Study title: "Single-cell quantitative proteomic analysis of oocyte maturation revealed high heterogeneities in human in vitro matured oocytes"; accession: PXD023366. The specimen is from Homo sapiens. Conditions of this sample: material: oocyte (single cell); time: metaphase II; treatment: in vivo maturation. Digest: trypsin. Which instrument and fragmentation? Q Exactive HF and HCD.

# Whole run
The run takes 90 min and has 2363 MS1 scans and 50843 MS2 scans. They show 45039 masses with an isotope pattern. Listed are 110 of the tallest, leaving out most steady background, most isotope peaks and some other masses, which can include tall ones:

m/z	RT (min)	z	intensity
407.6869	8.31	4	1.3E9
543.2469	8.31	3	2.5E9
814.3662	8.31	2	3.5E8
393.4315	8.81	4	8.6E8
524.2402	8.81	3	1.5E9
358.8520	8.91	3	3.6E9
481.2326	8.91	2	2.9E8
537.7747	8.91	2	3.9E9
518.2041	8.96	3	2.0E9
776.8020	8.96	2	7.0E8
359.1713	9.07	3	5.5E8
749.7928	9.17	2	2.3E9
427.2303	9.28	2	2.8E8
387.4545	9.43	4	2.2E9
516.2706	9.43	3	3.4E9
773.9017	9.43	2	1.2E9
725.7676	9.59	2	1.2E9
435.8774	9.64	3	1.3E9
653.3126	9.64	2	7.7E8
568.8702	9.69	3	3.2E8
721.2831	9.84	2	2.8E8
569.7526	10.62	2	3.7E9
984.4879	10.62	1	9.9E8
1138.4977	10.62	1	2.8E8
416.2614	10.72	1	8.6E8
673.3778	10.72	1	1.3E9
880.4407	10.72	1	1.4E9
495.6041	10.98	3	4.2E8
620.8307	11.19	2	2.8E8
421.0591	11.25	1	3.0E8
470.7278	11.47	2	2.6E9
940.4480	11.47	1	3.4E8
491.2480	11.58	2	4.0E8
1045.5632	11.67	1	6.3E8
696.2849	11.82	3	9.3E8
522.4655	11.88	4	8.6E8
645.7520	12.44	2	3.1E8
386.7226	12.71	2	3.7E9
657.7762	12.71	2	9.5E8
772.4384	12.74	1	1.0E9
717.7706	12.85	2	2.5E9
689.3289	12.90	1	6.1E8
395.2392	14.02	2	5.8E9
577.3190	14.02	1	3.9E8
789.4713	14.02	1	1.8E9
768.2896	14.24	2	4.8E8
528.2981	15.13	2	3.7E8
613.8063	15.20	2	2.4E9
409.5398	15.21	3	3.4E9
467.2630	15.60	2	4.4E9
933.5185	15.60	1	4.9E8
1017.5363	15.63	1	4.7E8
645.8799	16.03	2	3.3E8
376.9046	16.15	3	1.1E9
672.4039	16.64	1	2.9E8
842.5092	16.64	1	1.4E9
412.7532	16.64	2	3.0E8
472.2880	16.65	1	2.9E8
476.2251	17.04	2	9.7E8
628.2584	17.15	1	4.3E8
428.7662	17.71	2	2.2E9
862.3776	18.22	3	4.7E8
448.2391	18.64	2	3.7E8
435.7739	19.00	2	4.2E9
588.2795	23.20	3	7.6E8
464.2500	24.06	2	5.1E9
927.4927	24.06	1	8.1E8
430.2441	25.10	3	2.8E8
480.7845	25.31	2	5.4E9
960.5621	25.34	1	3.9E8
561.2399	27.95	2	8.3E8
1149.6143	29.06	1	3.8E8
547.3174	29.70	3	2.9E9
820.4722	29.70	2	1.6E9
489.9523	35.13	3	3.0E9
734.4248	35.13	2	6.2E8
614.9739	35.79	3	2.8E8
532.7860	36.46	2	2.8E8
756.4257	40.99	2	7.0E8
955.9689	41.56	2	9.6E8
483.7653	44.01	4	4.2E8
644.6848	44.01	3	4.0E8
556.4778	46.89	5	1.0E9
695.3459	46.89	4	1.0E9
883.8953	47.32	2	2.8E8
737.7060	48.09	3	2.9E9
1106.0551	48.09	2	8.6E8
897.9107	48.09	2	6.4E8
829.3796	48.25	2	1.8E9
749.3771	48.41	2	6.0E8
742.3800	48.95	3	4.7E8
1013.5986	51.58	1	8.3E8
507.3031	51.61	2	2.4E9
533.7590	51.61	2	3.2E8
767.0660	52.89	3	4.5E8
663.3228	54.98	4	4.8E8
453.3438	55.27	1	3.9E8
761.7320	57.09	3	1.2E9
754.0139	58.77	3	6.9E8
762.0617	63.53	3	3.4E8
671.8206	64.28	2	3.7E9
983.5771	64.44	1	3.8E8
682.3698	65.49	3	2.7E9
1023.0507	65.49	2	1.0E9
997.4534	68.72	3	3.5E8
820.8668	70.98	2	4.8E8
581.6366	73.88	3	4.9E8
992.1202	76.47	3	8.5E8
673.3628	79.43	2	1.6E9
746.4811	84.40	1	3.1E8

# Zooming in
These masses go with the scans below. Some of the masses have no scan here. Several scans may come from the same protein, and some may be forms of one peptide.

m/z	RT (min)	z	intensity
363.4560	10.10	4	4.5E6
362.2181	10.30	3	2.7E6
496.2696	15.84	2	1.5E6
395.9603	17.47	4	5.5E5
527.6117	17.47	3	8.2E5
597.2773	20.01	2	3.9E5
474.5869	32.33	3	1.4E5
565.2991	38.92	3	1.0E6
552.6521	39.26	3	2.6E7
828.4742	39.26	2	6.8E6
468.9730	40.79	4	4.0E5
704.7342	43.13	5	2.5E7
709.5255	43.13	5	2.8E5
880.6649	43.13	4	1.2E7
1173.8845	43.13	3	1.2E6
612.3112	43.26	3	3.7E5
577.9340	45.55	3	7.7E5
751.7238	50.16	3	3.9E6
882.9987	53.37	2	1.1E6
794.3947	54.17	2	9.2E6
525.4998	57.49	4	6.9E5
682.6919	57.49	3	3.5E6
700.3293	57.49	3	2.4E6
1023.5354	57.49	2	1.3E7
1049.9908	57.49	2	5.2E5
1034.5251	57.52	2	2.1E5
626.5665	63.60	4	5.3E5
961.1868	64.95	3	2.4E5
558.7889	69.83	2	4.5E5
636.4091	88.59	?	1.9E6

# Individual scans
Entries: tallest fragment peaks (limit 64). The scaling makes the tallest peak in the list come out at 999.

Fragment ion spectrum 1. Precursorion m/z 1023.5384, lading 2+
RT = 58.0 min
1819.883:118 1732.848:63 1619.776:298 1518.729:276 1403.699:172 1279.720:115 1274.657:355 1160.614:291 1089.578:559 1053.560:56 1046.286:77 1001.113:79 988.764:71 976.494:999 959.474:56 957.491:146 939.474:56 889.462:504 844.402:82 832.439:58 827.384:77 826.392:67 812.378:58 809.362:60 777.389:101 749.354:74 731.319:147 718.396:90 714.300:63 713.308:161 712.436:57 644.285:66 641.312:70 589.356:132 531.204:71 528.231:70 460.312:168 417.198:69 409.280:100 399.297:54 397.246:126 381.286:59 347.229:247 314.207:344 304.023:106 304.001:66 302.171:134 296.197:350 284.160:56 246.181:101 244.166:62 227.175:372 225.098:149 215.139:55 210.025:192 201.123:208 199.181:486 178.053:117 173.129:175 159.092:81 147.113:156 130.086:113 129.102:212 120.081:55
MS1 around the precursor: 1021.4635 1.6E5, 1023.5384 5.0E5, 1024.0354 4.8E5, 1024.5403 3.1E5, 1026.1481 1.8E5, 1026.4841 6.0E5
Interpretation: LISLTDENALSGNEELTVK (confident)
Ions assigned: y1+ (147.113), y2+ (246.181), y3+ (347.229), y4+ (460.312), y5+ (589.356), y6+ (718.396), y7+ (832.439), y8+ (889.462), y9+ (976.494), y10+ (1089.578), y11+ (1160.614), y12+ (1274.657), y13+ (1403.699), y14+ (1518.729), y15+ (1619.776), y16+ (1732.848), y17+ (1819.883), b2+ (227.175), b3+ (314.207), b9+ (957.491), y1-H2O+ (129.102), y1-NH3+ (130.086), y9-NH3+ (959.474), b3-H2O+ (296.197), b4-H2O+ (409.280), b9-H2O+ (939.474), a2+ (199.181), int. IS-CO (173.129), int. IS (201.123), int. LT (215.139), int. SLT-H2O (284.160), int. SLT (302.171), int. SLTD (417.198)

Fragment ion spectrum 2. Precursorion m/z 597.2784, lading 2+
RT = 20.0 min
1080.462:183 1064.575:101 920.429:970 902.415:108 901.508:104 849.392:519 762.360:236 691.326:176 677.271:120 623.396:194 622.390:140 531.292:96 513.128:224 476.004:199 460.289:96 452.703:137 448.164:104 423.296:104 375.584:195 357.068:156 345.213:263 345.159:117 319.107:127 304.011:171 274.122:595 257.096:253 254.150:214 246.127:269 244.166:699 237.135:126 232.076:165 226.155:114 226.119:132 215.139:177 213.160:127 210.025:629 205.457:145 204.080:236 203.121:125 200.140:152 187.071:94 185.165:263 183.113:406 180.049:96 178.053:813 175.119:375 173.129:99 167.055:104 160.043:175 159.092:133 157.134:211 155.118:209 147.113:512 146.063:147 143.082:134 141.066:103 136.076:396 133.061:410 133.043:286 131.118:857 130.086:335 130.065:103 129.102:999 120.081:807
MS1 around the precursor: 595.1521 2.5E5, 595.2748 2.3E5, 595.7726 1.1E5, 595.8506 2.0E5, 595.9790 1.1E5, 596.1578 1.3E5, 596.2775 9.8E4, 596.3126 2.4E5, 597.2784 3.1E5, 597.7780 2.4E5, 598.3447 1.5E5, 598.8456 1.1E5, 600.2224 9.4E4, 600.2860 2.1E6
Interpretation: LC(cam)ASAC(cam)WTPK (confident)
Ions assigned: y1+ (147.113), y2+ (244.166), y3+ (345.213), y4+ (531.292), y5+ (691.326), y6+ (762.360), y7+ (849.392), y8+ (920.429), y9+ (1080.462), b2+ (274.122), b3+ (345.159), y1-H2O+ (129.102), y1-NH3+ (130.086), y2-H2O+ (226.155), y8-H2O+ (902.415), a2+ (246.127), int. C(cam)AS (319.107), int. C(cam)WT (448.164), imm C(cam) (133.043), imm W (159.092)

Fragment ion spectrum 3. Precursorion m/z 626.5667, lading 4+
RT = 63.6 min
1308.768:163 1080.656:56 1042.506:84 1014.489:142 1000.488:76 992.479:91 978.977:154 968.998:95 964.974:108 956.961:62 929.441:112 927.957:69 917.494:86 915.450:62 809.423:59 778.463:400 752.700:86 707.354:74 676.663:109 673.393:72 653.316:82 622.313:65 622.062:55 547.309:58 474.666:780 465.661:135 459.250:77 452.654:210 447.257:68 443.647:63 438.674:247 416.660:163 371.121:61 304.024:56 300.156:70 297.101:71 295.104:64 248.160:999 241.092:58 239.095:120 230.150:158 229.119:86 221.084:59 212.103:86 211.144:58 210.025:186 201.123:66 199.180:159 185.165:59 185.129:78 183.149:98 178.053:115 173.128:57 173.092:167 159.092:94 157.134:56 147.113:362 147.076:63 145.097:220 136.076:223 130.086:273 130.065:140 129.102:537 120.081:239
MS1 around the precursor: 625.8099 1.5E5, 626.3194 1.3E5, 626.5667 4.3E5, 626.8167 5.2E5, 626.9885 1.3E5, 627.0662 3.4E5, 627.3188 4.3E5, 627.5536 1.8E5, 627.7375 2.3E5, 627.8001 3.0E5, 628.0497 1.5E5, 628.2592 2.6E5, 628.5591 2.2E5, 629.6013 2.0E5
Interpretation: TATESFASDPILYRPVAVALDTK, carrying a calcium ion in place of two protons (+37.947 Da) at an undetermined site (tentative)
Ions assigned: y1+ (147.113), y2+ (248.160), y5+ (547.309), y12++ (673.393), y14++ (778.463), b2+ (173.092), b17++ (929.441), b18++ (978.977), b19++ (1014.489), y1-H2O+ (129.102), y1-NH3+ (130.086), y2-H2O+ (230.150), y4-NH3+ (459.250), a2+ (145.097), prec-H2O++++ (622.062), prec-NH3++++ (622.313), int. AL-CO (157.134), int. PI-CO (183.149), int. AL (185.129), int. LD-CO (201.123), int. PI (211.144), int. LD (229.119), int. ALD (300.156), imm F (120.081), imm Y (136.076)

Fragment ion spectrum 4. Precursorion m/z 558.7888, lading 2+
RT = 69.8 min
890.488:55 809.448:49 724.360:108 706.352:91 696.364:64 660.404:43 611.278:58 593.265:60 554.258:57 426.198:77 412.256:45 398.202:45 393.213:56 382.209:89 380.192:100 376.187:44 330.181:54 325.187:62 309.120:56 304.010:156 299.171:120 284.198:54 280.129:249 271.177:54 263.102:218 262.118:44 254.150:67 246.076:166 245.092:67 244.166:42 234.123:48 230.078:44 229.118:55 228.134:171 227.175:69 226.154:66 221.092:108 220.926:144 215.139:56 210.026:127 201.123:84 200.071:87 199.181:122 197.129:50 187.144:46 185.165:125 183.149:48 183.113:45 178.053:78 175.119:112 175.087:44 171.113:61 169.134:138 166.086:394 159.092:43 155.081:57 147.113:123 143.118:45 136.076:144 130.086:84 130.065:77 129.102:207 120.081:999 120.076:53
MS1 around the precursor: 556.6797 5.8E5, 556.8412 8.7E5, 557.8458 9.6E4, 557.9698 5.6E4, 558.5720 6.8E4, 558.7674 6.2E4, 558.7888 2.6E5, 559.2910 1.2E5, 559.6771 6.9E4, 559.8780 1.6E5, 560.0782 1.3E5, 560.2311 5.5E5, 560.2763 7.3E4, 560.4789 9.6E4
Interpretation: GDGPVQGIINF (confident)
Ions assigned: y1+ (166.086), y2+ (280.129), y3+ (393.213), b3+ (230.078), b5+ (426.198), b6+ (554.258), b7+ (611.278), b8+ (724.360), y2-H2O+ (262.118), y2-NH3+ (263.102), y3-NH3+ (376.187), b4-H2O+ (309.120), b7-H2O+ (593.265), b8-H2O+ (706.352), a5+ (398.202), a8+ (696.364), int. GPV (254.150), int. GII (284.198), int. QGI (299.171), int. PVQ (325.187), int. GPVQ (382.209), int. QGII (412.256), imm F (120.081)

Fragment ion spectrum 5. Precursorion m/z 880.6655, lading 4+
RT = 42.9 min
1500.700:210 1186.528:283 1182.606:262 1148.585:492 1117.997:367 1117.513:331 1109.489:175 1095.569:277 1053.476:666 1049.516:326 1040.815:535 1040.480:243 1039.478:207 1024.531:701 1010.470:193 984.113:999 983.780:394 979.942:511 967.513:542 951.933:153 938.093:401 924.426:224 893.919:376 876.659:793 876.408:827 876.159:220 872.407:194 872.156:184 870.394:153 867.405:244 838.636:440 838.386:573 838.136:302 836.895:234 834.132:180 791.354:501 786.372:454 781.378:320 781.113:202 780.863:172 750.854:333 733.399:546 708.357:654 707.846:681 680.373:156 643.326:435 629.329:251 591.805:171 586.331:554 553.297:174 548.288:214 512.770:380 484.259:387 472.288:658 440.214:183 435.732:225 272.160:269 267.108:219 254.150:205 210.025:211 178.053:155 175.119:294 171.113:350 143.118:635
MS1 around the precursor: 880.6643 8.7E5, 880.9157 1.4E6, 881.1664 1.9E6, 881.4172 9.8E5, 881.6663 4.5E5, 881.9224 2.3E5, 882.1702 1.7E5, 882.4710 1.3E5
Interpretation: GLTEGLHGFHVHEFGDNTAGC(cam)TSAGPHFNPLSR (confident)
Ions assigned: y1+ (175.119), y4+ (472.288), y5+ (586.331), y6+ (733.399), y7++ (435.732), y8+ (967.513), y8++ (484.259), y9+ (1024.531), y9++ (512.770), y10+ (1095.569), y10++ (548.288), y11+ (1182.606), y11++ (591.805), y14+ (1500.700), y14++ (750.854), y15++ (786.372), y16++ (836.895), y17++ (893.919), y19++ (979.942), y20++ (1053.476), y21++ (1117.997), y22++ (1186.528), y22+++ (791.354), y26+++ (938.093), y27+++ (983.780), y29+++ (1040.480), y31++++ (838.136), b2+ (171.113), b3+ (272.160), b10+ (1049.516), b11+ (1148.585), b12++ (643.326), b13++ (707.846), b14++ (781.378), b16++ (867.405), b17++ (924.426), b19++ (1010.470), y21-NH3++ (1109.489), b3-H2O+ (254.150), b5-H2O+ (440.214), b6-H2O+ (553.297), a2+ (143.118), prec-H2O++++ (876.159), prec-NH3++++ (876.408), int. HE (267.108), y31++++ iso1 (838.386), y31++++ iso2 (838.636), prec-NH3++++ iso1 (876.659), y27+++ iso1 (984.113), y29+++ iso1 (1040.815)

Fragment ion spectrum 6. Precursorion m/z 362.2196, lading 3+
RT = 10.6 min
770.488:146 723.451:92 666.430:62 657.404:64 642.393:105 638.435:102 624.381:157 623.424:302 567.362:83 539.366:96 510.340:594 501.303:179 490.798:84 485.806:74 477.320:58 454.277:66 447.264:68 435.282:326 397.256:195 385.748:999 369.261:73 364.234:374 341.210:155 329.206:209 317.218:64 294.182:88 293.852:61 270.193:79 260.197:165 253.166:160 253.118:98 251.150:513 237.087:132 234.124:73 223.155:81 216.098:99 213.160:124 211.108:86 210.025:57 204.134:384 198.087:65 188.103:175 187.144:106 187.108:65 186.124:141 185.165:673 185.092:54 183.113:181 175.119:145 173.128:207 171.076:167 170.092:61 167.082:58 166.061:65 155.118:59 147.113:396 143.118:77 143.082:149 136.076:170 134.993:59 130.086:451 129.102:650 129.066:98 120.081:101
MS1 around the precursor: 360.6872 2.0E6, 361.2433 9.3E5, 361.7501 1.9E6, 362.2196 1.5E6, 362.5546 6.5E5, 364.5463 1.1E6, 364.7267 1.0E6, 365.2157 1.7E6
Interpretation: NTVLRPSLGK (confident)
Ions assigned: y1+ (147.113), y2+ (204.134), y3+ (317.218), y5+ (501.303), y6+ (657.404), y6++ (329.206), y7+ (770.488), y7++ (385.748), y8++ (435.282), y9++ (485.806), b2+ (216.098), y1-H2O+ (129.102), y1-NH3+ (130.086), y2-H2O+ (186.124), y2-NH3+ (187.108), b2-H2O+ (198.087), a2+ (188.103), int. VLR (369.261), int. LRPS (454.277)

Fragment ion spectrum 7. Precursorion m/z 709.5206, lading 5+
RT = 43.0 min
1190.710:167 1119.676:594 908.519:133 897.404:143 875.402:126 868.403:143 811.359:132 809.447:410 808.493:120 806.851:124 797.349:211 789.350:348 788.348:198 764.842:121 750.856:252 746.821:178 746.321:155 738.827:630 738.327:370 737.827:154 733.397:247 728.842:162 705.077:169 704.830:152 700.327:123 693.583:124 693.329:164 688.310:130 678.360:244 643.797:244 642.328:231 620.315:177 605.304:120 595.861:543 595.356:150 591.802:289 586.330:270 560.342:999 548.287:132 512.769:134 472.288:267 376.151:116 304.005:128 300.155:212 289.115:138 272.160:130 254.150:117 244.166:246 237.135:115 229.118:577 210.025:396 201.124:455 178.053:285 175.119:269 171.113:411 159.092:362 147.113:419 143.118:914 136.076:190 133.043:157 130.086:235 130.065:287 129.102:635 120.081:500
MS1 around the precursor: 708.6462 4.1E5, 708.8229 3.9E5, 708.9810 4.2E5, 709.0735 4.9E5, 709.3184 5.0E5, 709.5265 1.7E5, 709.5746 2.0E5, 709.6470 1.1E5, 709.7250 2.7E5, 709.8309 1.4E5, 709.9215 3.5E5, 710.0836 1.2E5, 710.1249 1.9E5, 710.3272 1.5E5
Interpretation: GLTEGLHGFHVHEFGDNTAGC(cam)TSAGPHFNPLSR, carrying an aluminium ion in place of three protons (+23.958 Da) at an undetermined site (tentative)
Ions assigned: y1+ (175.119), y4+ (472.288), y5+ (586.330), y6+ (733.397), y9++ (512.769), y10++ (548.287), y11++ (591.802), y12++ (642.328), y14++ (750.856), b2+ (171.113), b3+ (272.160), b8+ (789.350), b3-H2O+ (254.150), a2+ (143.118), a3+ (244.166), imm F (120.081), imm C(cam) (133.043)

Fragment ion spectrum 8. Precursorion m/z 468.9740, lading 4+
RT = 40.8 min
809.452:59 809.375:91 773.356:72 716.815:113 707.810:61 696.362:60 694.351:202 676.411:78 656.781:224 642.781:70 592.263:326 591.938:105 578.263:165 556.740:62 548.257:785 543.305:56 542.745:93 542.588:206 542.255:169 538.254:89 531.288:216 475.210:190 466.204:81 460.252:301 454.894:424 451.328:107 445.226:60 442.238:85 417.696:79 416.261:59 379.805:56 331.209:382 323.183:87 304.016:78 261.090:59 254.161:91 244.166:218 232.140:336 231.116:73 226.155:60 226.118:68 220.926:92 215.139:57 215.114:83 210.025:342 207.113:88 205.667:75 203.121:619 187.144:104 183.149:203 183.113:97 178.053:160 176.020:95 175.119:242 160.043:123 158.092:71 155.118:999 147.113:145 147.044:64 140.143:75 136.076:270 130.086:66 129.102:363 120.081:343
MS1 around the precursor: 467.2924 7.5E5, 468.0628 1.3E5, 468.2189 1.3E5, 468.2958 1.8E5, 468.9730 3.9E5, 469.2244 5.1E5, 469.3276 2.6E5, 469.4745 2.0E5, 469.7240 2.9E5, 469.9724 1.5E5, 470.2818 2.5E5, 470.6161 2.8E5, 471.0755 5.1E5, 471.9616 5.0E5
Interpretation: VMPIC(cam)LPSKDYAEVGR with a potassium ion in place of a proton (+37.956 Da) (unlocalised) (fairly confident)
Ions assigned: y1+ (175.119), y2+ (232.140), y3+ (331.209), y4+ (460.252), y5+ (531.288), y6+ (694.351), y12++ (716.815), y13++ (773.356), y14+++ (548.257), y15+++ (591.938), b2+ (231.116), y1-NH3+ (158.092), y2-NH3+ (215.114), y4-H2O+ (442.238), y12-H2O++ (707.810), b6-H2O+ (696.362), a2+ (203.121), imm Y (136.076)

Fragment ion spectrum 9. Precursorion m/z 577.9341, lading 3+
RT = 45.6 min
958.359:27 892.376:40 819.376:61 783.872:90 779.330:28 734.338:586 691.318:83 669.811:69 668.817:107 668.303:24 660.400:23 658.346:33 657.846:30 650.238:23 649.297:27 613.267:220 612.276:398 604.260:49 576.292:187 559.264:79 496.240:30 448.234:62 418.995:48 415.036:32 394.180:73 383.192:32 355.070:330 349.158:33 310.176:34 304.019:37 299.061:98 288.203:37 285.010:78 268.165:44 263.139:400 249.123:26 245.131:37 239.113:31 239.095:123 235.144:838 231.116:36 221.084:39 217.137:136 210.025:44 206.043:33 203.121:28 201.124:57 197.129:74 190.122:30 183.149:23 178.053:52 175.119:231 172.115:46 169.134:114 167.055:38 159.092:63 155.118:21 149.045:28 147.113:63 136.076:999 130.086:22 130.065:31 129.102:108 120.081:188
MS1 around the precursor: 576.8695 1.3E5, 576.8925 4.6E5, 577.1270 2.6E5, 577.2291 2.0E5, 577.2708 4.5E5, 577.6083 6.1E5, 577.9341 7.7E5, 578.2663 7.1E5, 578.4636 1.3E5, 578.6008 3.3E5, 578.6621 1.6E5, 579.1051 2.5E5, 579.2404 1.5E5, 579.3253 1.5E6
Interpretation: no confident match

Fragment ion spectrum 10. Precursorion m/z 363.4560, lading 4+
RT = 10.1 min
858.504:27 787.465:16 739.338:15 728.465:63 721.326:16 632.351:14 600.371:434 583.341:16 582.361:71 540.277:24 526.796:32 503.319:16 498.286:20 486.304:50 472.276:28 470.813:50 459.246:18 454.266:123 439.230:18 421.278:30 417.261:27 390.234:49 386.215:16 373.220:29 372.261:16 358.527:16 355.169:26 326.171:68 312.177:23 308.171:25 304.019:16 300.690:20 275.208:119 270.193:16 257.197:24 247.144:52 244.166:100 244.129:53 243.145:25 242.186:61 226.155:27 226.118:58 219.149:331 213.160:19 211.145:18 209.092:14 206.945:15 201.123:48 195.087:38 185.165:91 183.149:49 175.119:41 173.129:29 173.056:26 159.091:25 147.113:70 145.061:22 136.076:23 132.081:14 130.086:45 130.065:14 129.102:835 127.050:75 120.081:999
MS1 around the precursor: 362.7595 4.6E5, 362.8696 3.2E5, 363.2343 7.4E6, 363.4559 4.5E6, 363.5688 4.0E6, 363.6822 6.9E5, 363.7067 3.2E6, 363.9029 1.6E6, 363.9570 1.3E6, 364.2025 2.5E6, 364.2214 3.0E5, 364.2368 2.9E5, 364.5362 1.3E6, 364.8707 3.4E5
Interpretation: IGDLGHATSINKPK (fairly confident)
Ions assigned: y1+ (147.113), y2+ (244.166), y3+ (372.261), y4+ (486.304), y7+ (787.465), y8+ (858.504), y9++ (498.286), y10++ (526.796), y11++ (583.341), b11++ (540.277), y1-H2O+ (129.102), y1-NH3+ (130.086), y2-H2O+ (226.155), y5-NH3+ (582.361)
Looks chimeric with: FVIKPIDKK, charge 3, m/z 363.23; its peaks: b2+ (247.144), y2+ (275.208), y3+ (390.234), y4+ (503.319), y5+ (600.371), y6+ (728.465)

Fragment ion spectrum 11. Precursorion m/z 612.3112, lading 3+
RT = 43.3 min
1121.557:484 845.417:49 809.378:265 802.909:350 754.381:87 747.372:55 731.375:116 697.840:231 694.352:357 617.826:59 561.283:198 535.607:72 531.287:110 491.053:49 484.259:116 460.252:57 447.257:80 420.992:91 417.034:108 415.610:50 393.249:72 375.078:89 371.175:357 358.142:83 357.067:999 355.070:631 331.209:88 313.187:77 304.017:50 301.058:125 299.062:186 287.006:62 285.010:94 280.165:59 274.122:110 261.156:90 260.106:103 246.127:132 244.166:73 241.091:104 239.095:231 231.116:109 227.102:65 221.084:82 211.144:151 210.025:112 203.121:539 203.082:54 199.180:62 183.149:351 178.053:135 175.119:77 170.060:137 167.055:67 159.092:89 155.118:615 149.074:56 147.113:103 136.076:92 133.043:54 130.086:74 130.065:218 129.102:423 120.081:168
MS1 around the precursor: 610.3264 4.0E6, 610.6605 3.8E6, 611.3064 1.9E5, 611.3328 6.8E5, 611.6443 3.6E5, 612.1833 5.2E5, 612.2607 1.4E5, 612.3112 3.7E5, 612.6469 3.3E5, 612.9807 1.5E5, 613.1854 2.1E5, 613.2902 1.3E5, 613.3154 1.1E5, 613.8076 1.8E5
Against scan 8, the neutral mass is about 37.96 Da lighter. Recurring here: scan 8's b2+, y1+, y3+, y4+, y5+ and y6+. Shifted by that mass, divided by the ion's charge: that scan's y12++ to 697.840, y13++ to 754.381, y14+++ to 535.607.
Interpretation: VMPIC(cam)LPSKDYAEVGR (confident)
Ions assigned: y1+ (175.119), y3+ (331.209), y4+ (460.252), y5+ (531.287), y6+ (694.352), y7+ (809.378), y10+ (1121.557), y10++ (561.283), y11++ (617.826), y12++ (697.840), y13++ (754.381), y14++ (802.909), y14+++ (535.607), b2+ (231.116), a2+ (203.121), int. PSK (313.187), int. PIC(cam) (371.175), int. PIC(cam)L (484.259), imm C(cam) (133.043), imm Y (136.076)

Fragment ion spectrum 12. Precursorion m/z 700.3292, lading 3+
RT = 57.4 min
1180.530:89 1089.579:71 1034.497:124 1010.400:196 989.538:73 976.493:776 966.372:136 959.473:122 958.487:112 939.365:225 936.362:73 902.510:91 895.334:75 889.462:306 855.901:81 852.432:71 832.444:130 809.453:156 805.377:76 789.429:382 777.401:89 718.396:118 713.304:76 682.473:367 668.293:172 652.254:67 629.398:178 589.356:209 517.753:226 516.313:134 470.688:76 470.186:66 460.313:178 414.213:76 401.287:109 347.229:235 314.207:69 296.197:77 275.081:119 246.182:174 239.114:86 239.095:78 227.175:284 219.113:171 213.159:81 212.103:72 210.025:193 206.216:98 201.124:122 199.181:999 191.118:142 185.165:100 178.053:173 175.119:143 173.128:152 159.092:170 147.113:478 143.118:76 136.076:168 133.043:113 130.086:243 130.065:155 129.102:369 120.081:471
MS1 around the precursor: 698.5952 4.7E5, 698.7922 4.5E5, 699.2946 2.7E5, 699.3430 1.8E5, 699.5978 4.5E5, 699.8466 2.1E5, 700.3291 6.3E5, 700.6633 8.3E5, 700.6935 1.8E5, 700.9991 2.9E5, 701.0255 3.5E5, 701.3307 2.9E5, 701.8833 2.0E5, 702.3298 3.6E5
Against scan 1, this peptide measures about 52.90 Da heavier. Shared peaks include that scan's y3+, y4+, y5+, y6+, y7+, y8+, y9+ and y10+. Moved by the same mass: that scan's b9+ to 1010.400.
Interpretation: LISLTDENALSGNEELTVK + an iron(III) ion in place of three protons (+52.911 Da) (site open) (fairly confident)
Ions assigned: y1+ (147.113), y2+ (246.182), y3+ (347.229), y4+ (460.313), y5+ (589.356), y6+ (718.396), y7+ (832.444), y8+ (889.462), y9+ (976.493), y10+ (1089.579), b2+ (227.175), b3+ (314.207), b8+ (939.365), b9+ (1010.400), y1-H2O+ (129.102), y1-NH3+ (130.086), y9-H2O+ (958.487), y9-NH3+ (959.473), b3-H2O+ (296.197), a2+ (199.181), int. IS-CO (173.128), int. IS (201.124)

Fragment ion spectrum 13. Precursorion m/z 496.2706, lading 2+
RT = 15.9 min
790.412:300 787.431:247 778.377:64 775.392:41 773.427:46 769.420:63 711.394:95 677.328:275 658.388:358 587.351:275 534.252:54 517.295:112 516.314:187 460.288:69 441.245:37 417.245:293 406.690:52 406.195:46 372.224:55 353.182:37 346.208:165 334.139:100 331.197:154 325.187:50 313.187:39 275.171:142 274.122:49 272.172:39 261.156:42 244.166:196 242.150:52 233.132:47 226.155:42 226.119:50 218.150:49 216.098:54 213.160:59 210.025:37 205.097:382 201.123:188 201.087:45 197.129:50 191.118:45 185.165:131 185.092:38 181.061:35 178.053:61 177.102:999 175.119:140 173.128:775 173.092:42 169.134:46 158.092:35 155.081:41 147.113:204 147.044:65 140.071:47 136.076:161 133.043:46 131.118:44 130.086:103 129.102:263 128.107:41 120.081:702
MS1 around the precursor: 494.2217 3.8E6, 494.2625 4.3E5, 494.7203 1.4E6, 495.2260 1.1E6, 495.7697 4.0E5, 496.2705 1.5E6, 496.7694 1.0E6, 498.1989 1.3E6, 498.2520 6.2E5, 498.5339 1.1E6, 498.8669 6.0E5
Interpretation: SIIC(cam)SVSPK with an M+1 precursor (confident)
Ions assigned: y1+ (147.113), y2+ (244.166), y3+ (331.197), y5+ (517.295), y6+ (677.328), y7+ (790.412), b2+ (201.123), y1-H2O+ (129.102), y1-NH3+ (130.086), y2-H2O+ (226.155), y3-H2O+ (313.187), a2+ (173.128), imm C(cam) (133.043)

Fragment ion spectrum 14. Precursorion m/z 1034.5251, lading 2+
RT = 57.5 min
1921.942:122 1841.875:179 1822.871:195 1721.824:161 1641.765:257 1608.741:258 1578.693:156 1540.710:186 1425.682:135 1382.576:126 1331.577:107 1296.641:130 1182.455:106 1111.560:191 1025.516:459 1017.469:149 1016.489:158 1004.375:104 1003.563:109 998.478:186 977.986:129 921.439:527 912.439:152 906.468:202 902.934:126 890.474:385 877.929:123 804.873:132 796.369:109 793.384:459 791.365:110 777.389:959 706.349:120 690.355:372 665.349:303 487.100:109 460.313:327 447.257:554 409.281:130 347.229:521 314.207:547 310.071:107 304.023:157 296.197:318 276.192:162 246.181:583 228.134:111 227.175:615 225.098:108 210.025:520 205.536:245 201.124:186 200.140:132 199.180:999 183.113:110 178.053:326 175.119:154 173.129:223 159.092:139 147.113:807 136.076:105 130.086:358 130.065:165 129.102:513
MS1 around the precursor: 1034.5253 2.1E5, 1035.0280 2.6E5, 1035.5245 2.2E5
Compared with scan 1, this peptide measures about 21.97 Da heavier. Recurring here: that scan's b2+, b3+, y1+, y2+, y3+ and y4+. Shifted by that mass: that scan's y9+ to 998.478, y10+ to 1111.560, y12+ to 1296.641, y13+ to 1425.682, y14+ to 1540.710.
Interpretation: LISLTDENALSGNEELTVK plus a sodium ion in place of a proton (+21.982 Da), site not determined (fairly confident)
Ions assigned: y1+ (147.113), y2+ (246.181), y3+ (347.229), y4+ (460.313), y9+ (998.478), y10+ (1111.560), y12+ (1296.641), y13+ (1425.682), y14+ (1540.710), y15+ (1641.765), y16++ (877.929), y17+ (1841.875), y17++ (921.439), y18++ (977.986), b2+ (227.175), b3+ (314.207), b15+ (1608.741), b16+ (1721.824), b17+ (1822.871), b18+ (1921.942), y1-H2O+ (129.102), y1-NH3+ (130.086), y17-H2O++ (912.439), b3-H2O+ (296.197), b4-H2O+ (409.281), a2+ (199.180), prec-H2O++ (1025.516), int. IS-CO (173.129), int. IS-H2O (183.113), int. IS (201.124)

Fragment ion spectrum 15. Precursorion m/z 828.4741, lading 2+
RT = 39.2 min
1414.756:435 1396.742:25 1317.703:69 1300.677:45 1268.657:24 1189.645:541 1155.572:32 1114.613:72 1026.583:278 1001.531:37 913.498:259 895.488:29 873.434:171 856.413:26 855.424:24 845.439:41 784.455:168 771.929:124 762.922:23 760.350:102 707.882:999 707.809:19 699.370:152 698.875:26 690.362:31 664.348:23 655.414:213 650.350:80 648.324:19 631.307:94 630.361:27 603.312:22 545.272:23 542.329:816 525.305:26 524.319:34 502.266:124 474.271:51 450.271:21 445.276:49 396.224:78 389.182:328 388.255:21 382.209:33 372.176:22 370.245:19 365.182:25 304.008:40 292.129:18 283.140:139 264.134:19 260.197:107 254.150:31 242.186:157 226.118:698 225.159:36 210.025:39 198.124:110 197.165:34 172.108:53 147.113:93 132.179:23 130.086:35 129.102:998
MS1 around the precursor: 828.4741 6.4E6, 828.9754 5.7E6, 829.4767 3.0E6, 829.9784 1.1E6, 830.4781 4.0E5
Interpretation: LKPQYLEELPGQLK (confident)
Ions assigned: y1+ (147.113), y2+ (260.197), y3+ (388.255), y4+ (445.276), y5+ (542.329), y6+ (655.414), y7+ (784.455), y8+ (913.498), y9+ (1026.583), y10+ (1189.645), y11+ (1317.703), y12+ (1414.756), y12++ (707.882), y13++ (771.929), b2+ (242.186), b5+ (630.361), b8+ (1001.531), b9+ (1114.613), b12+ (1396.742), b12++ (698.875), y1-H2O+ (129.102), y1-NH3+ (130.086), y3-H2O+ (370.245), y5-NH3+ (525.305), y8-H2O+ (895.488), y11-NH3+ (1300.677), y11-H2O++ (650.350), y12-NH3++ (699.370), y13-H2O++ (762.922), b2-NH3+ (225.159), b4-NH3+ (450.271), b12-NH3++ (690.362), int. PQ-CO (198.124), int. PQ (226.118), int. QY-CO (264.134), int. PGQ (283.140), int. QY (292.129), int. LEE (372.176), int. PQY (389.182), int. LPGQ (396.224), int. PQYL (502.266), int. PQYLE (631.307), int. PQYLEE (760.350)

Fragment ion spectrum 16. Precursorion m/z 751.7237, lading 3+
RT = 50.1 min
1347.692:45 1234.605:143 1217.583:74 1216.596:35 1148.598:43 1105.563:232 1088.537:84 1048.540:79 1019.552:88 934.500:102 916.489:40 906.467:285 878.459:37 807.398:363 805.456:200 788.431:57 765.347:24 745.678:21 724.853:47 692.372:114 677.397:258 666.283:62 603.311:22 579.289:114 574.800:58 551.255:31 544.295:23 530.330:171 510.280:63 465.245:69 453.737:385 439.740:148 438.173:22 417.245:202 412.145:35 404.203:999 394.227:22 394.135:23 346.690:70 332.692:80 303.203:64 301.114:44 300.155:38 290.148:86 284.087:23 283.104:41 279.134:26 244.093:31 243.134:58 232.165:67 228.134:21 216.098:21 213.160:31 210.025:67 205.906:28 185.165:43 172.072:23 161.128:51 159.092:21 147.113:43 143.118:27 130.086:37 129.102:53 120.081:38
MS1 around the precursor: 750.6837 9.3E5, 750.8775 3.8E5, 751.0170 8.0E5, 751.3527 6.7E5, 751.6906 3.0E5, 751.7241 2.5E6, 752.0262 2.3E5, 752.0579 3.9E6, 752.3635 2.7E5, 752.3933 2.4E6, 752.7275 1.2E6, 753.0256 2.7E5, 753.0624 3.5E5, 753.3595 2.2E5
Interpretation: KEYASLIELTTQSLSELEAQ (tentative)
Ions assigned: y10+ (1105.563), b5+ (579.289), b5++ (290.148), b6+ (692.372), b6++ (346.690), b7+ (805.456), b8+ (934.500), y10-NH3+ (1088.537), b7-NH3+ (788.431), b7-H2O++ (394.227), b8-H2O+ (916.489)

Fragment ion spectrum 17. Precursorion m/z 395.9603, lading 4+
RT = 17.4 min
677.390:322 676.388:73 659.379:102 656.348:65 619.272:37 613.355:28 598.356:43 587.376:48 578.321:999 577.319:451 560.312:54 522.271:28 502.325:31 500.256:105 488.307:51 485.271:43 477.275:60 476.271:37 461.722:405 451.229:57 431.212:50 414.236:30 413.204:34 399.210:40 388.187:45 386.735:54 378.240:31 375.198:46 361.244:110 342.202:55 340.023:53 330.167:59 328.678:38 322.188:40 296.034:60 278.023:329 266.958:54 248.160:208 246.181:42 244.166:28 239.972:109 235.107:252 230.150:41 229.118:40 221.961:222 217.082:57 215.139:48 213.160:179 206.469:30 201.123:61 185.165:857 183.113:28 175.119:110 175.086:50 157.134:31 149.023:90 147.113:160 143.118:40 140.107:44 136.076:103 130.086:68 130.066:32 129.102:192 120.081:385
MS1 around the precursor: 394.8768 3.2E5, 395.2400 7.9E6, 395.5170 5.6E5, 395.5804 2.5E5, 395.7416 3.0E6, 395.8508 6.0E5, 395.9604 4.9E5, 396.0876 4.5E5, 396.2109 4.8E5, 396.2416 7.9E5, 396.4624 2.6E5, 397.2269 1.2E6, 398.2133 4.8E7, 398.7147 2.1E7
Interpretation: AIHEVFEVGVTSHR (fairly confident)
Ions assigned: y1+ (175.119), y3+ (399.210), y4+ (500.256), y6+ (656.348), y6++ (328.678), b3+ (322.188), b4+ (451.229), a2+ (157.134), imm F (120.081)

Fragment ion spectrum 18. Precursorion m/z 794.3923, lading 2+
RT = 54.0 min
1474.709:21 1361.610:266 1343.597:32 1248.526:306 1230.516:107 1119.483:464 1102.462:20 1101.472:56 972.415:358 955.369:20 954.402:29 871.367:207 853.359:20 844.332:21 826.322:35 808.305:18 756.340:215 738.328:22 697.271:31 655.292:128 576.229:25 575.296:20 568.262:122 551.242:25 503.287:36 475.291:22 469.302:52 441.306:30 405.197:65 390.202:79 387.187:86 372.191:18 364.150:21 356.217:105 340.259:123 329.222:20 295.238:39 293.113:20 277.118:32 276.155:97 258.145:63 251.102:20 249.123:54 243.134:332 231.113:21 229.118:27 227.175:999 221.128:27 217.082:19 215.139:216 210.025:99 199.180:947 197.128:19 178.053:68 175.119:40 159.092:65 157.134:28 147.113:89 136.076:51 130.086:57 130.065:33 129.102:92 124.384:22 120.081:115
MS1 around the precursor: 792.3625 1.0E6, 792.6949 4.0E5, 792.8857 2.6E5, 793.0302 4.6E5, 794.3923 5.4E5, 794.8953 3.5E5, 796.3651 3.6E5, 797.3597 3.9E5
Interpretation: LLLEFTDTSYEEK (confident)
Ions assigned: y1+ (147.113), y2+ (276.155), y3+ (405.197), y4+ (568.262), y5+ (655.292), y6+ (756.340), y7+ (871.367), y8+ (972.415), y9+ (1119.483), y10+ (1248.526), y11+ (1361.610), b2+ (227.175), b3+ (340.259), b4+ (469.302), y1-H2O+ (129.102), y1-NH3+ (130.086), y2-H2O+ (258.145), y3-H2O+ (387.187), y6-H2O+ (738.328), y7-H2O+ (853.359), y8-H2O+ (954.402), y9-H2O+ (1101.472), y9-NH3+ (1102.462), y10-H2O+ (1230.516), y11-H2O+ (1343.597), a2+ (199.180), a4+ (441.306), int. LE-CO (215.139), int. TD (217.082), int. FT-CO (221.128), int. FT-H2O (231.113), int. LE (243.134), int. FT (249.123), int. SY (251.102), int. EF (277.118), int. YE (293.113), int. LLE (356.217), int. FTD (364.150), int. LEF-H2O (372.191), int. LEF (390.202), int. LLEF (503.287), imm F (120.081), imm Y (136.076)

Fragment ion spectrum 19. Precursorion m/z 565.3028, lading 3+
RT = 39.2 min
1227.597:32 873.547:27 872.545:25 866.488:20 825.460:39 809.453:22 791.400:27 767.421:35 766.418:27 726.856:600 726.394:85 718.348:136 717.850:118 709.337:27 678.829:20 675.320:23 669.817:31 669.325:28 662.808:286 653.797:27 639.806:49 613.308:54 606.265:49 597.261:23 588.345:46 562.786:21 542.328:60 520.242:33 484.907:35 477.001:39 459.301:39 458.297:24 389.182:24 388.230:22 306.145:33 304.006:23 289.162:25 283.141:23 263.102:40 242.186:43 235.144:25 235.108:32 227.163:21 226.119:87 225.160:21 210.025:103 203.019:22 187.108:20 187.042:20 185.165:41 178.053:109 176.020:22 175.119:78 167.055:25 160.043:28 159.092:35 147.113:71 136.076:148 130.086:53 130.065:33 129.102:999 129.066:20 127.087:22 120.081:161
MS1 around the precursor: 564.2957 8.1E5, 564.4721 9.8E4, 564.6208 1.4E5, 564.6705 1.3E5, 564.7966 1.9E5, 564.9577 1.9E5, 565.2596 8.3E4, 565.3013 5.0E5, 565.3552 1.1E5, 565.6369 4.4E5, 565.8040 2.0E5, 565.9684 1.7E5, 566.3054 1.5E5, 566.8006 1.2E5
Interpretation: LKPQYLEELPGQLK + a potassium ion in place of a proton (+37.956 Da) (site open) (tentative)
Ions assigned: y1+ (147.113), y5+ (542.328), y10+ (1227.597), y12++ (726.856), y12+++ (484.907), b2+ (242.186), b8++ (520.242), b12++ (717.850), y1-H2O+ (129.102), y1-NH3+ (130.086), y11-H2O++ (669.325), y11-NH3++ (669.817), y12-NH3++ (718.348), b2-NH3+ (225.160), b12-NH3++ (709.337), int. PGQ (283.141), int. PQY (389.182), imm Y (136.076)

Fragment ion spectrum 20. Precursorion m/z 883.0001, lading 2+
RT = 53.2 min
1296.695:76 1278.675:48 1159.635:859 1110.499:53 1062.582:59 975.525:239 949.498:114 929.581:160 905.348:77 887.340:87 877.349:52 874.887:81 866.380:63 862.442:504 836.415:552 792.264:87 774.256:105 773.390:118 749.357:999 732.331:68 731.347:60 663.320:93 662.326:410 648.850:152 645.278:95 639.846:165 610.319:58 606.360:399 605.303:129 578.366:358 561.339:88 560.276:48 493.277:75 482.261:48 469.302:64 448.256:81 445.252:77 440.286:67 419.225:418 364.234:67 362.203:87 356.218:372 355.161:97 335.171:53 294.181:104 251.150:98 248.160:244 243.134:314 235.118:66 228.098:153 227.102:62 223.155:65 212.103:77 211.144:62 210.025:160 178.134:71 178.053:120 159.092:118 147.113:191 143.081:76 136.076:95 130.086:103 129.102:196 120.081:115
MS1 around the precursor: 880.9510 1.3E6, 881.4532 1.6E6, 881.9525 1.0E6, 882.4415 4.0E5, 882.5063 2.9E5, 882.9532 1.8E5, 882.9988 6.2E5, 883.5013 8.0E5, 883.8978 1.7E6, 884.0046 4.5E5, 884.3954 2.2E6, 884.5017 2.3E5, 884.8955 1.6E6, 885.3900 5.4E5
Interpretation: LELLHPIIPEQSTFK (confident)
Ions assigned: y1+ (147.113), y2+ (294.181), y4+ (482.261), y5+ (610.319), y7+ (836.415), y8+ (949.498), y9+ (1062.582), y10+ (1159.635), y11+ (1296.695), y11++ (648.850), b2+ (243.134), b3+ (356.218), b4+ (469.302), b5+ (606.360), b8+ (929.581), y1-H2O+ (129.102), y1-NH3+ (130.086), y11-H2O+ (1278.675), y11-H2O++ (639.846), a5+ (578.366), int. PEQ (355.161), int. LLH (364.234), int. ELLH (493.277), imm F (120.081)

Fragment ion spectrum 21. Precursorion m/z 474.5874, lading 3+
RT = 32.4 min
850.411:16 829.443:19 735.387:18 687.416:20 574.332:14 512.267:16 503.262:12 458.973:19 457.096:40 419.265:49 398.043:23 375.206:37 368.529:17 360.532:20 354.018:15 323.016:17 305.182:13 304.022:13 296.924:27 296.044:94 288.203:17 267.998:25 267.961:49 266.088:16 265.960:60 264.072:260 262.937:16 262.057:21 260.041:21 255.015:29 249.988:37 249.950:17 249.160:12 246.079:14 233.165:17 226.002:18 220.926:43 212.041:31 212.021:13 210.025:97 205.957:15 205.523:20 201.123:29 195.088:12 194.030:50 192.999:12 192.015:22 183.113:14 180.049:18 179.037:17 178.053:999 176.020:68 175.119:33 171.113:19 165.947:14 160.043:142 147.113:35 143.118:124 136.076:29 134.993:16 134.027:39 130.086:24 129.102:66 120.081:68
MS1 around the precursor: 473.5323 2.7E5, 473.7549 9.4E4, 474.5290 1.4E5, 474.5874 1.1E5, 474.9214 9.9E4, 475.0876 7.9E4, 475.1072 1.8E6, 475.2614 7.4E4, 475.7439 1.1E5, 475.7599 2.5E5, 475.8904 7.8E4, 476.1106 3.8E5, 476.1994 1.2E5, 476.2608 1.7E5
Interpretation: GIEVGHTFYLGTK (fairly confident)
Ions assigned: y1+ (147.113), y3+ (305.182), y7+ (829.443), y9++ (512.267), b2+ (171.113), y1-H2O+ (129.102), y1-NH3+ (130.086), y4-NH3++ (201.123), y9-H2O++ (503.262), a2+ (143.118), imm F (120.081), imm Y (136.076)

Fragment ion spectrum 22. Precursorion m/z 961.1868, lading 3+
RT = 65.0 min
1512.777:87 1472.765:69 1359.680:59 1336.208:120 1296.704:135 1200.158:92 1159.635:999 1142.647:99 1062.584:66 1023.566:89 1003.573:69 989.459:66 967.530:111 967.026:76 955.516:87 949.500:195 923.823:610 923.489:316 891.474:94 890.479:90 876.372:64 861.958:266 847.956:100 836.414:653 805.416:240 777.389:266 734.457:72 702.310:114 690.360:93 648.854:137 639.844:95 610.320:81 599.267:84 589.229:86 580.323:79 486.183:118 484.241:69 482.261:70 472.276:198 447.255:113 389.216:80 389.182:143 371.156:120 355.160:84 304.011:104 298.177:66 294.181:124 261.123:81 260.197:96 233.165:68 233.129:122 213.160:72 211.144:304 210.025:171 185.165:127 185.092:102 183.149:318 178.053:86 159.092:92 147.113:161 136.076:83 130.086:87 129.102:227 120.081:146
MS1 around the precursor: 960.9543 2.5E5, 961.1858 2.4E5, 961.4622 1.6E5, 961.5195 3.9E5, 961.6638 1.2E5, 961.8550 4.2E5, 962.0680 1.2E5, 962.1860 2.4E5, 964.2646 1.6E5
Relative to scan 20, the neutral mass is about 1116.55 Da heavier. Shared peaks include scan 20's y4+, y5+, y7+, y8+, y9+, y10+, y11+ and y11++. Moved by the same mass: scan 20's b2+ to 1359.680 (b12+ here), b3+ to 1472.765 (b13+ here).
Interpretation: LPSGEDYNLKLELLHPIIPEQSTFK (confident)
Ions assigned: y1+ (147.113), y2+ (294.181), y4+ (482.261), y5+ (610.320), y7+ (836.414), y8+ (949.500), y9+ (1062.584), y10+ (1159.635), y10++ (580.323), y11+ (1296.704), y11++ (648.854), y23++ (1336.208), y24+++ (923.489), b2+ (211.144), b3+ (298.177), b5+ (484.241), b6+ (599.267), b8+ (876.372), b9+ (989.459), b12+ (1359.680), b13+ (1472.765), b15++ (861.958), b17++ (967.026), b18++ (1023.566), y1-H2O+ (129.102), y1-NH3+ (130.086), y11-H2O++ (639.844), a2+ (183.149), prec-NH3+++ (955.516), int. PS (185.092), int. PEQ (355.160), int. PSGE (371.156), int. PSGED (486.183), imm F (120.081), imm Y (136.076), y24+++ iso1 (923.823), b17++ iso1 (967.530)

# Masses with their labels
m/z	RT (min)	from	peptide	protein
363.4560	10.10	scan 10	IGDLGHATSINKPK	WEE2
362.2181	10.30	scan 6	NTVLRPSLGK	WEE2
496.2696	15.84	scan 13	SIIC(cam)SVSPK with an M+1 precursor	FBXW12
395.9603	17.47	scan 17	AIHEVFEVGVTSHR	RRAGC
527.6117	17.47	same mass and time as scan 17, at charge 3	AIHEVFEVGVTSHR	RRAGC
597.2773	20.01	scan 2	LC(cam)ASAC(cam)WTPK	FBXW12
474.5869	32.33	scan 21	GIEVGHTFYLGTK	PARS2
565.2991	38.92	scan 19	LKPQYLEELPGQLK with a potassium ion in place of a proton (+37.956 Da); the site is not settled (only a guess)	GSTM3, if the peptide is right
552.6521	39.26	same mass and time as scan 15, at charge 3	LKPQYLEELPGQLK	GSTM3
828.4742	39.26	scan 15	LKPQYLEELPGQLK	GSTM3
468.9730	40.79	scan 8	VMPIC(cam)LPSKDYAEVGR, carrying a potassium ion in place of a proton (+37.956 Da) at an undetermined site	HP
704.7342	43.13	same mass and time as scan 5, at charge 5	GLTEGLHGFHVHEFGDNTAGC(cam)TSAGPHFNPLSR	SOD1
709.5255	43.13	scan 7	GLTEGLHGFHVHEFGDNTAGC(cam)TSAGPHFNPLSR and an aluminium ion in place of three protons (+23.958 Da), position not fixed by the fragments (only a guess)	SOD1, if the peptide is right
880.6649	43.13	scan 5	GLTEGLHGFHVHEFGDNTAGC(cam)TSAGPHFNPLSR	SOD1
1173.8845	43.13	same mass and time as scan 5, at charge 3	GLTEGLHGFHVHEFGDNTAGC(cam)TSAGPHFNPLSR	SOD1
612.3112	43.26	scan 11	VMPIC(cam)LPSKDYAEVGR	HP
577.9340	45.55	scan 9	unassigned	-
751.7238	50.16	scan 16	KEYASLIELTTQSLSELEAQ (uncertain)	SYNE1, if the peptide is right
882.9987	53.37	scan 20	LELLHPIIPEQSTFK	SUGT1
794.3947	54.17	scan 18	LLLEFTDTSYEEK	GSTM3
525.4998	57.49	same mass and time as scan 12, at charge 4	LISLTDENALSGNEELTVK plus an iron(III) ion in place of three protons (+52.911 Da), site not determined	HSP90B1
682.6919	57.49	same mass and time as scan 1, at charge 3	LISLTDENALSGNEELTVK	HSP90B1
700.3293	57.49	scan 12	LISLTDENALSGNEELTVK with an iron(III) ion in place of three protons (+52.911 Da); the site is not settled	HSP90B1
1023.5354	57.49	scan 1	LISLTDENALSGNEELTVK	HSP90B1
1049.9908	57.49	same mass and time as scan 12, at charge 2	LISLTDENALSGNEELTVK with an iron(III) ion in place of three protons (+52.911 Da) (unlocalised)	HSP90B1
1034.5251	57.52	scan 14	LISLTDENALSGNEELTVK + a sodium ion in place of a proton (+21.982 Da) (site open)	HSP90B1
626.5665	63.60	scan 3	TATESFASDPILYRPVAVALDTK with a calcium ion in place of two protons (+37.947 Da); the site is not settled (only a guess)	PKM, if the peptide is right
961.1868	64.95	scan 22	LPSGEDYNLKLELLHPIIPEQSTFK	SUGT1
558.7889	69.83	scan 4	GDGPVQGIINF	SOD1
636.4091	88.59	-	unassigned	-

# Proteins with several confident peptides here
- Scans 2 and 13: 2 peptides of F-box/WD repeat-containing protein 12 (FBXW12, Q6X9E4). These scans cover residues 117-125 and 283-292 of its 464 residues.
- Scans 4 and 5: 2 peptides of Superoxide dismutase [Cu-Zn] (SOD1, P00441). These scans cover residues 11-21 and 38-70 of its 154 residues. Scan 7 may belong here too.
- Scans 6 and 10: 2 peptides of Wee1-like protein kinase 2 (WEE2, P0C1S8). These scans cover residues 378-391 and 483-492 of its 567 residues.
- Scans 15 and 18: 2 peptides of Glutathione S-transferase Mu 3 (GSTM3, P21266). These scans cover residues 23-35 and 127-140 of its 225 residues. Scan 19 may belong here too.
- Scans 20 and 22: 2 peptides of Protein SGT1 homolog (SUGT1, Q9Y2Z0). These scans cover residues 212-236 of its 365 residues.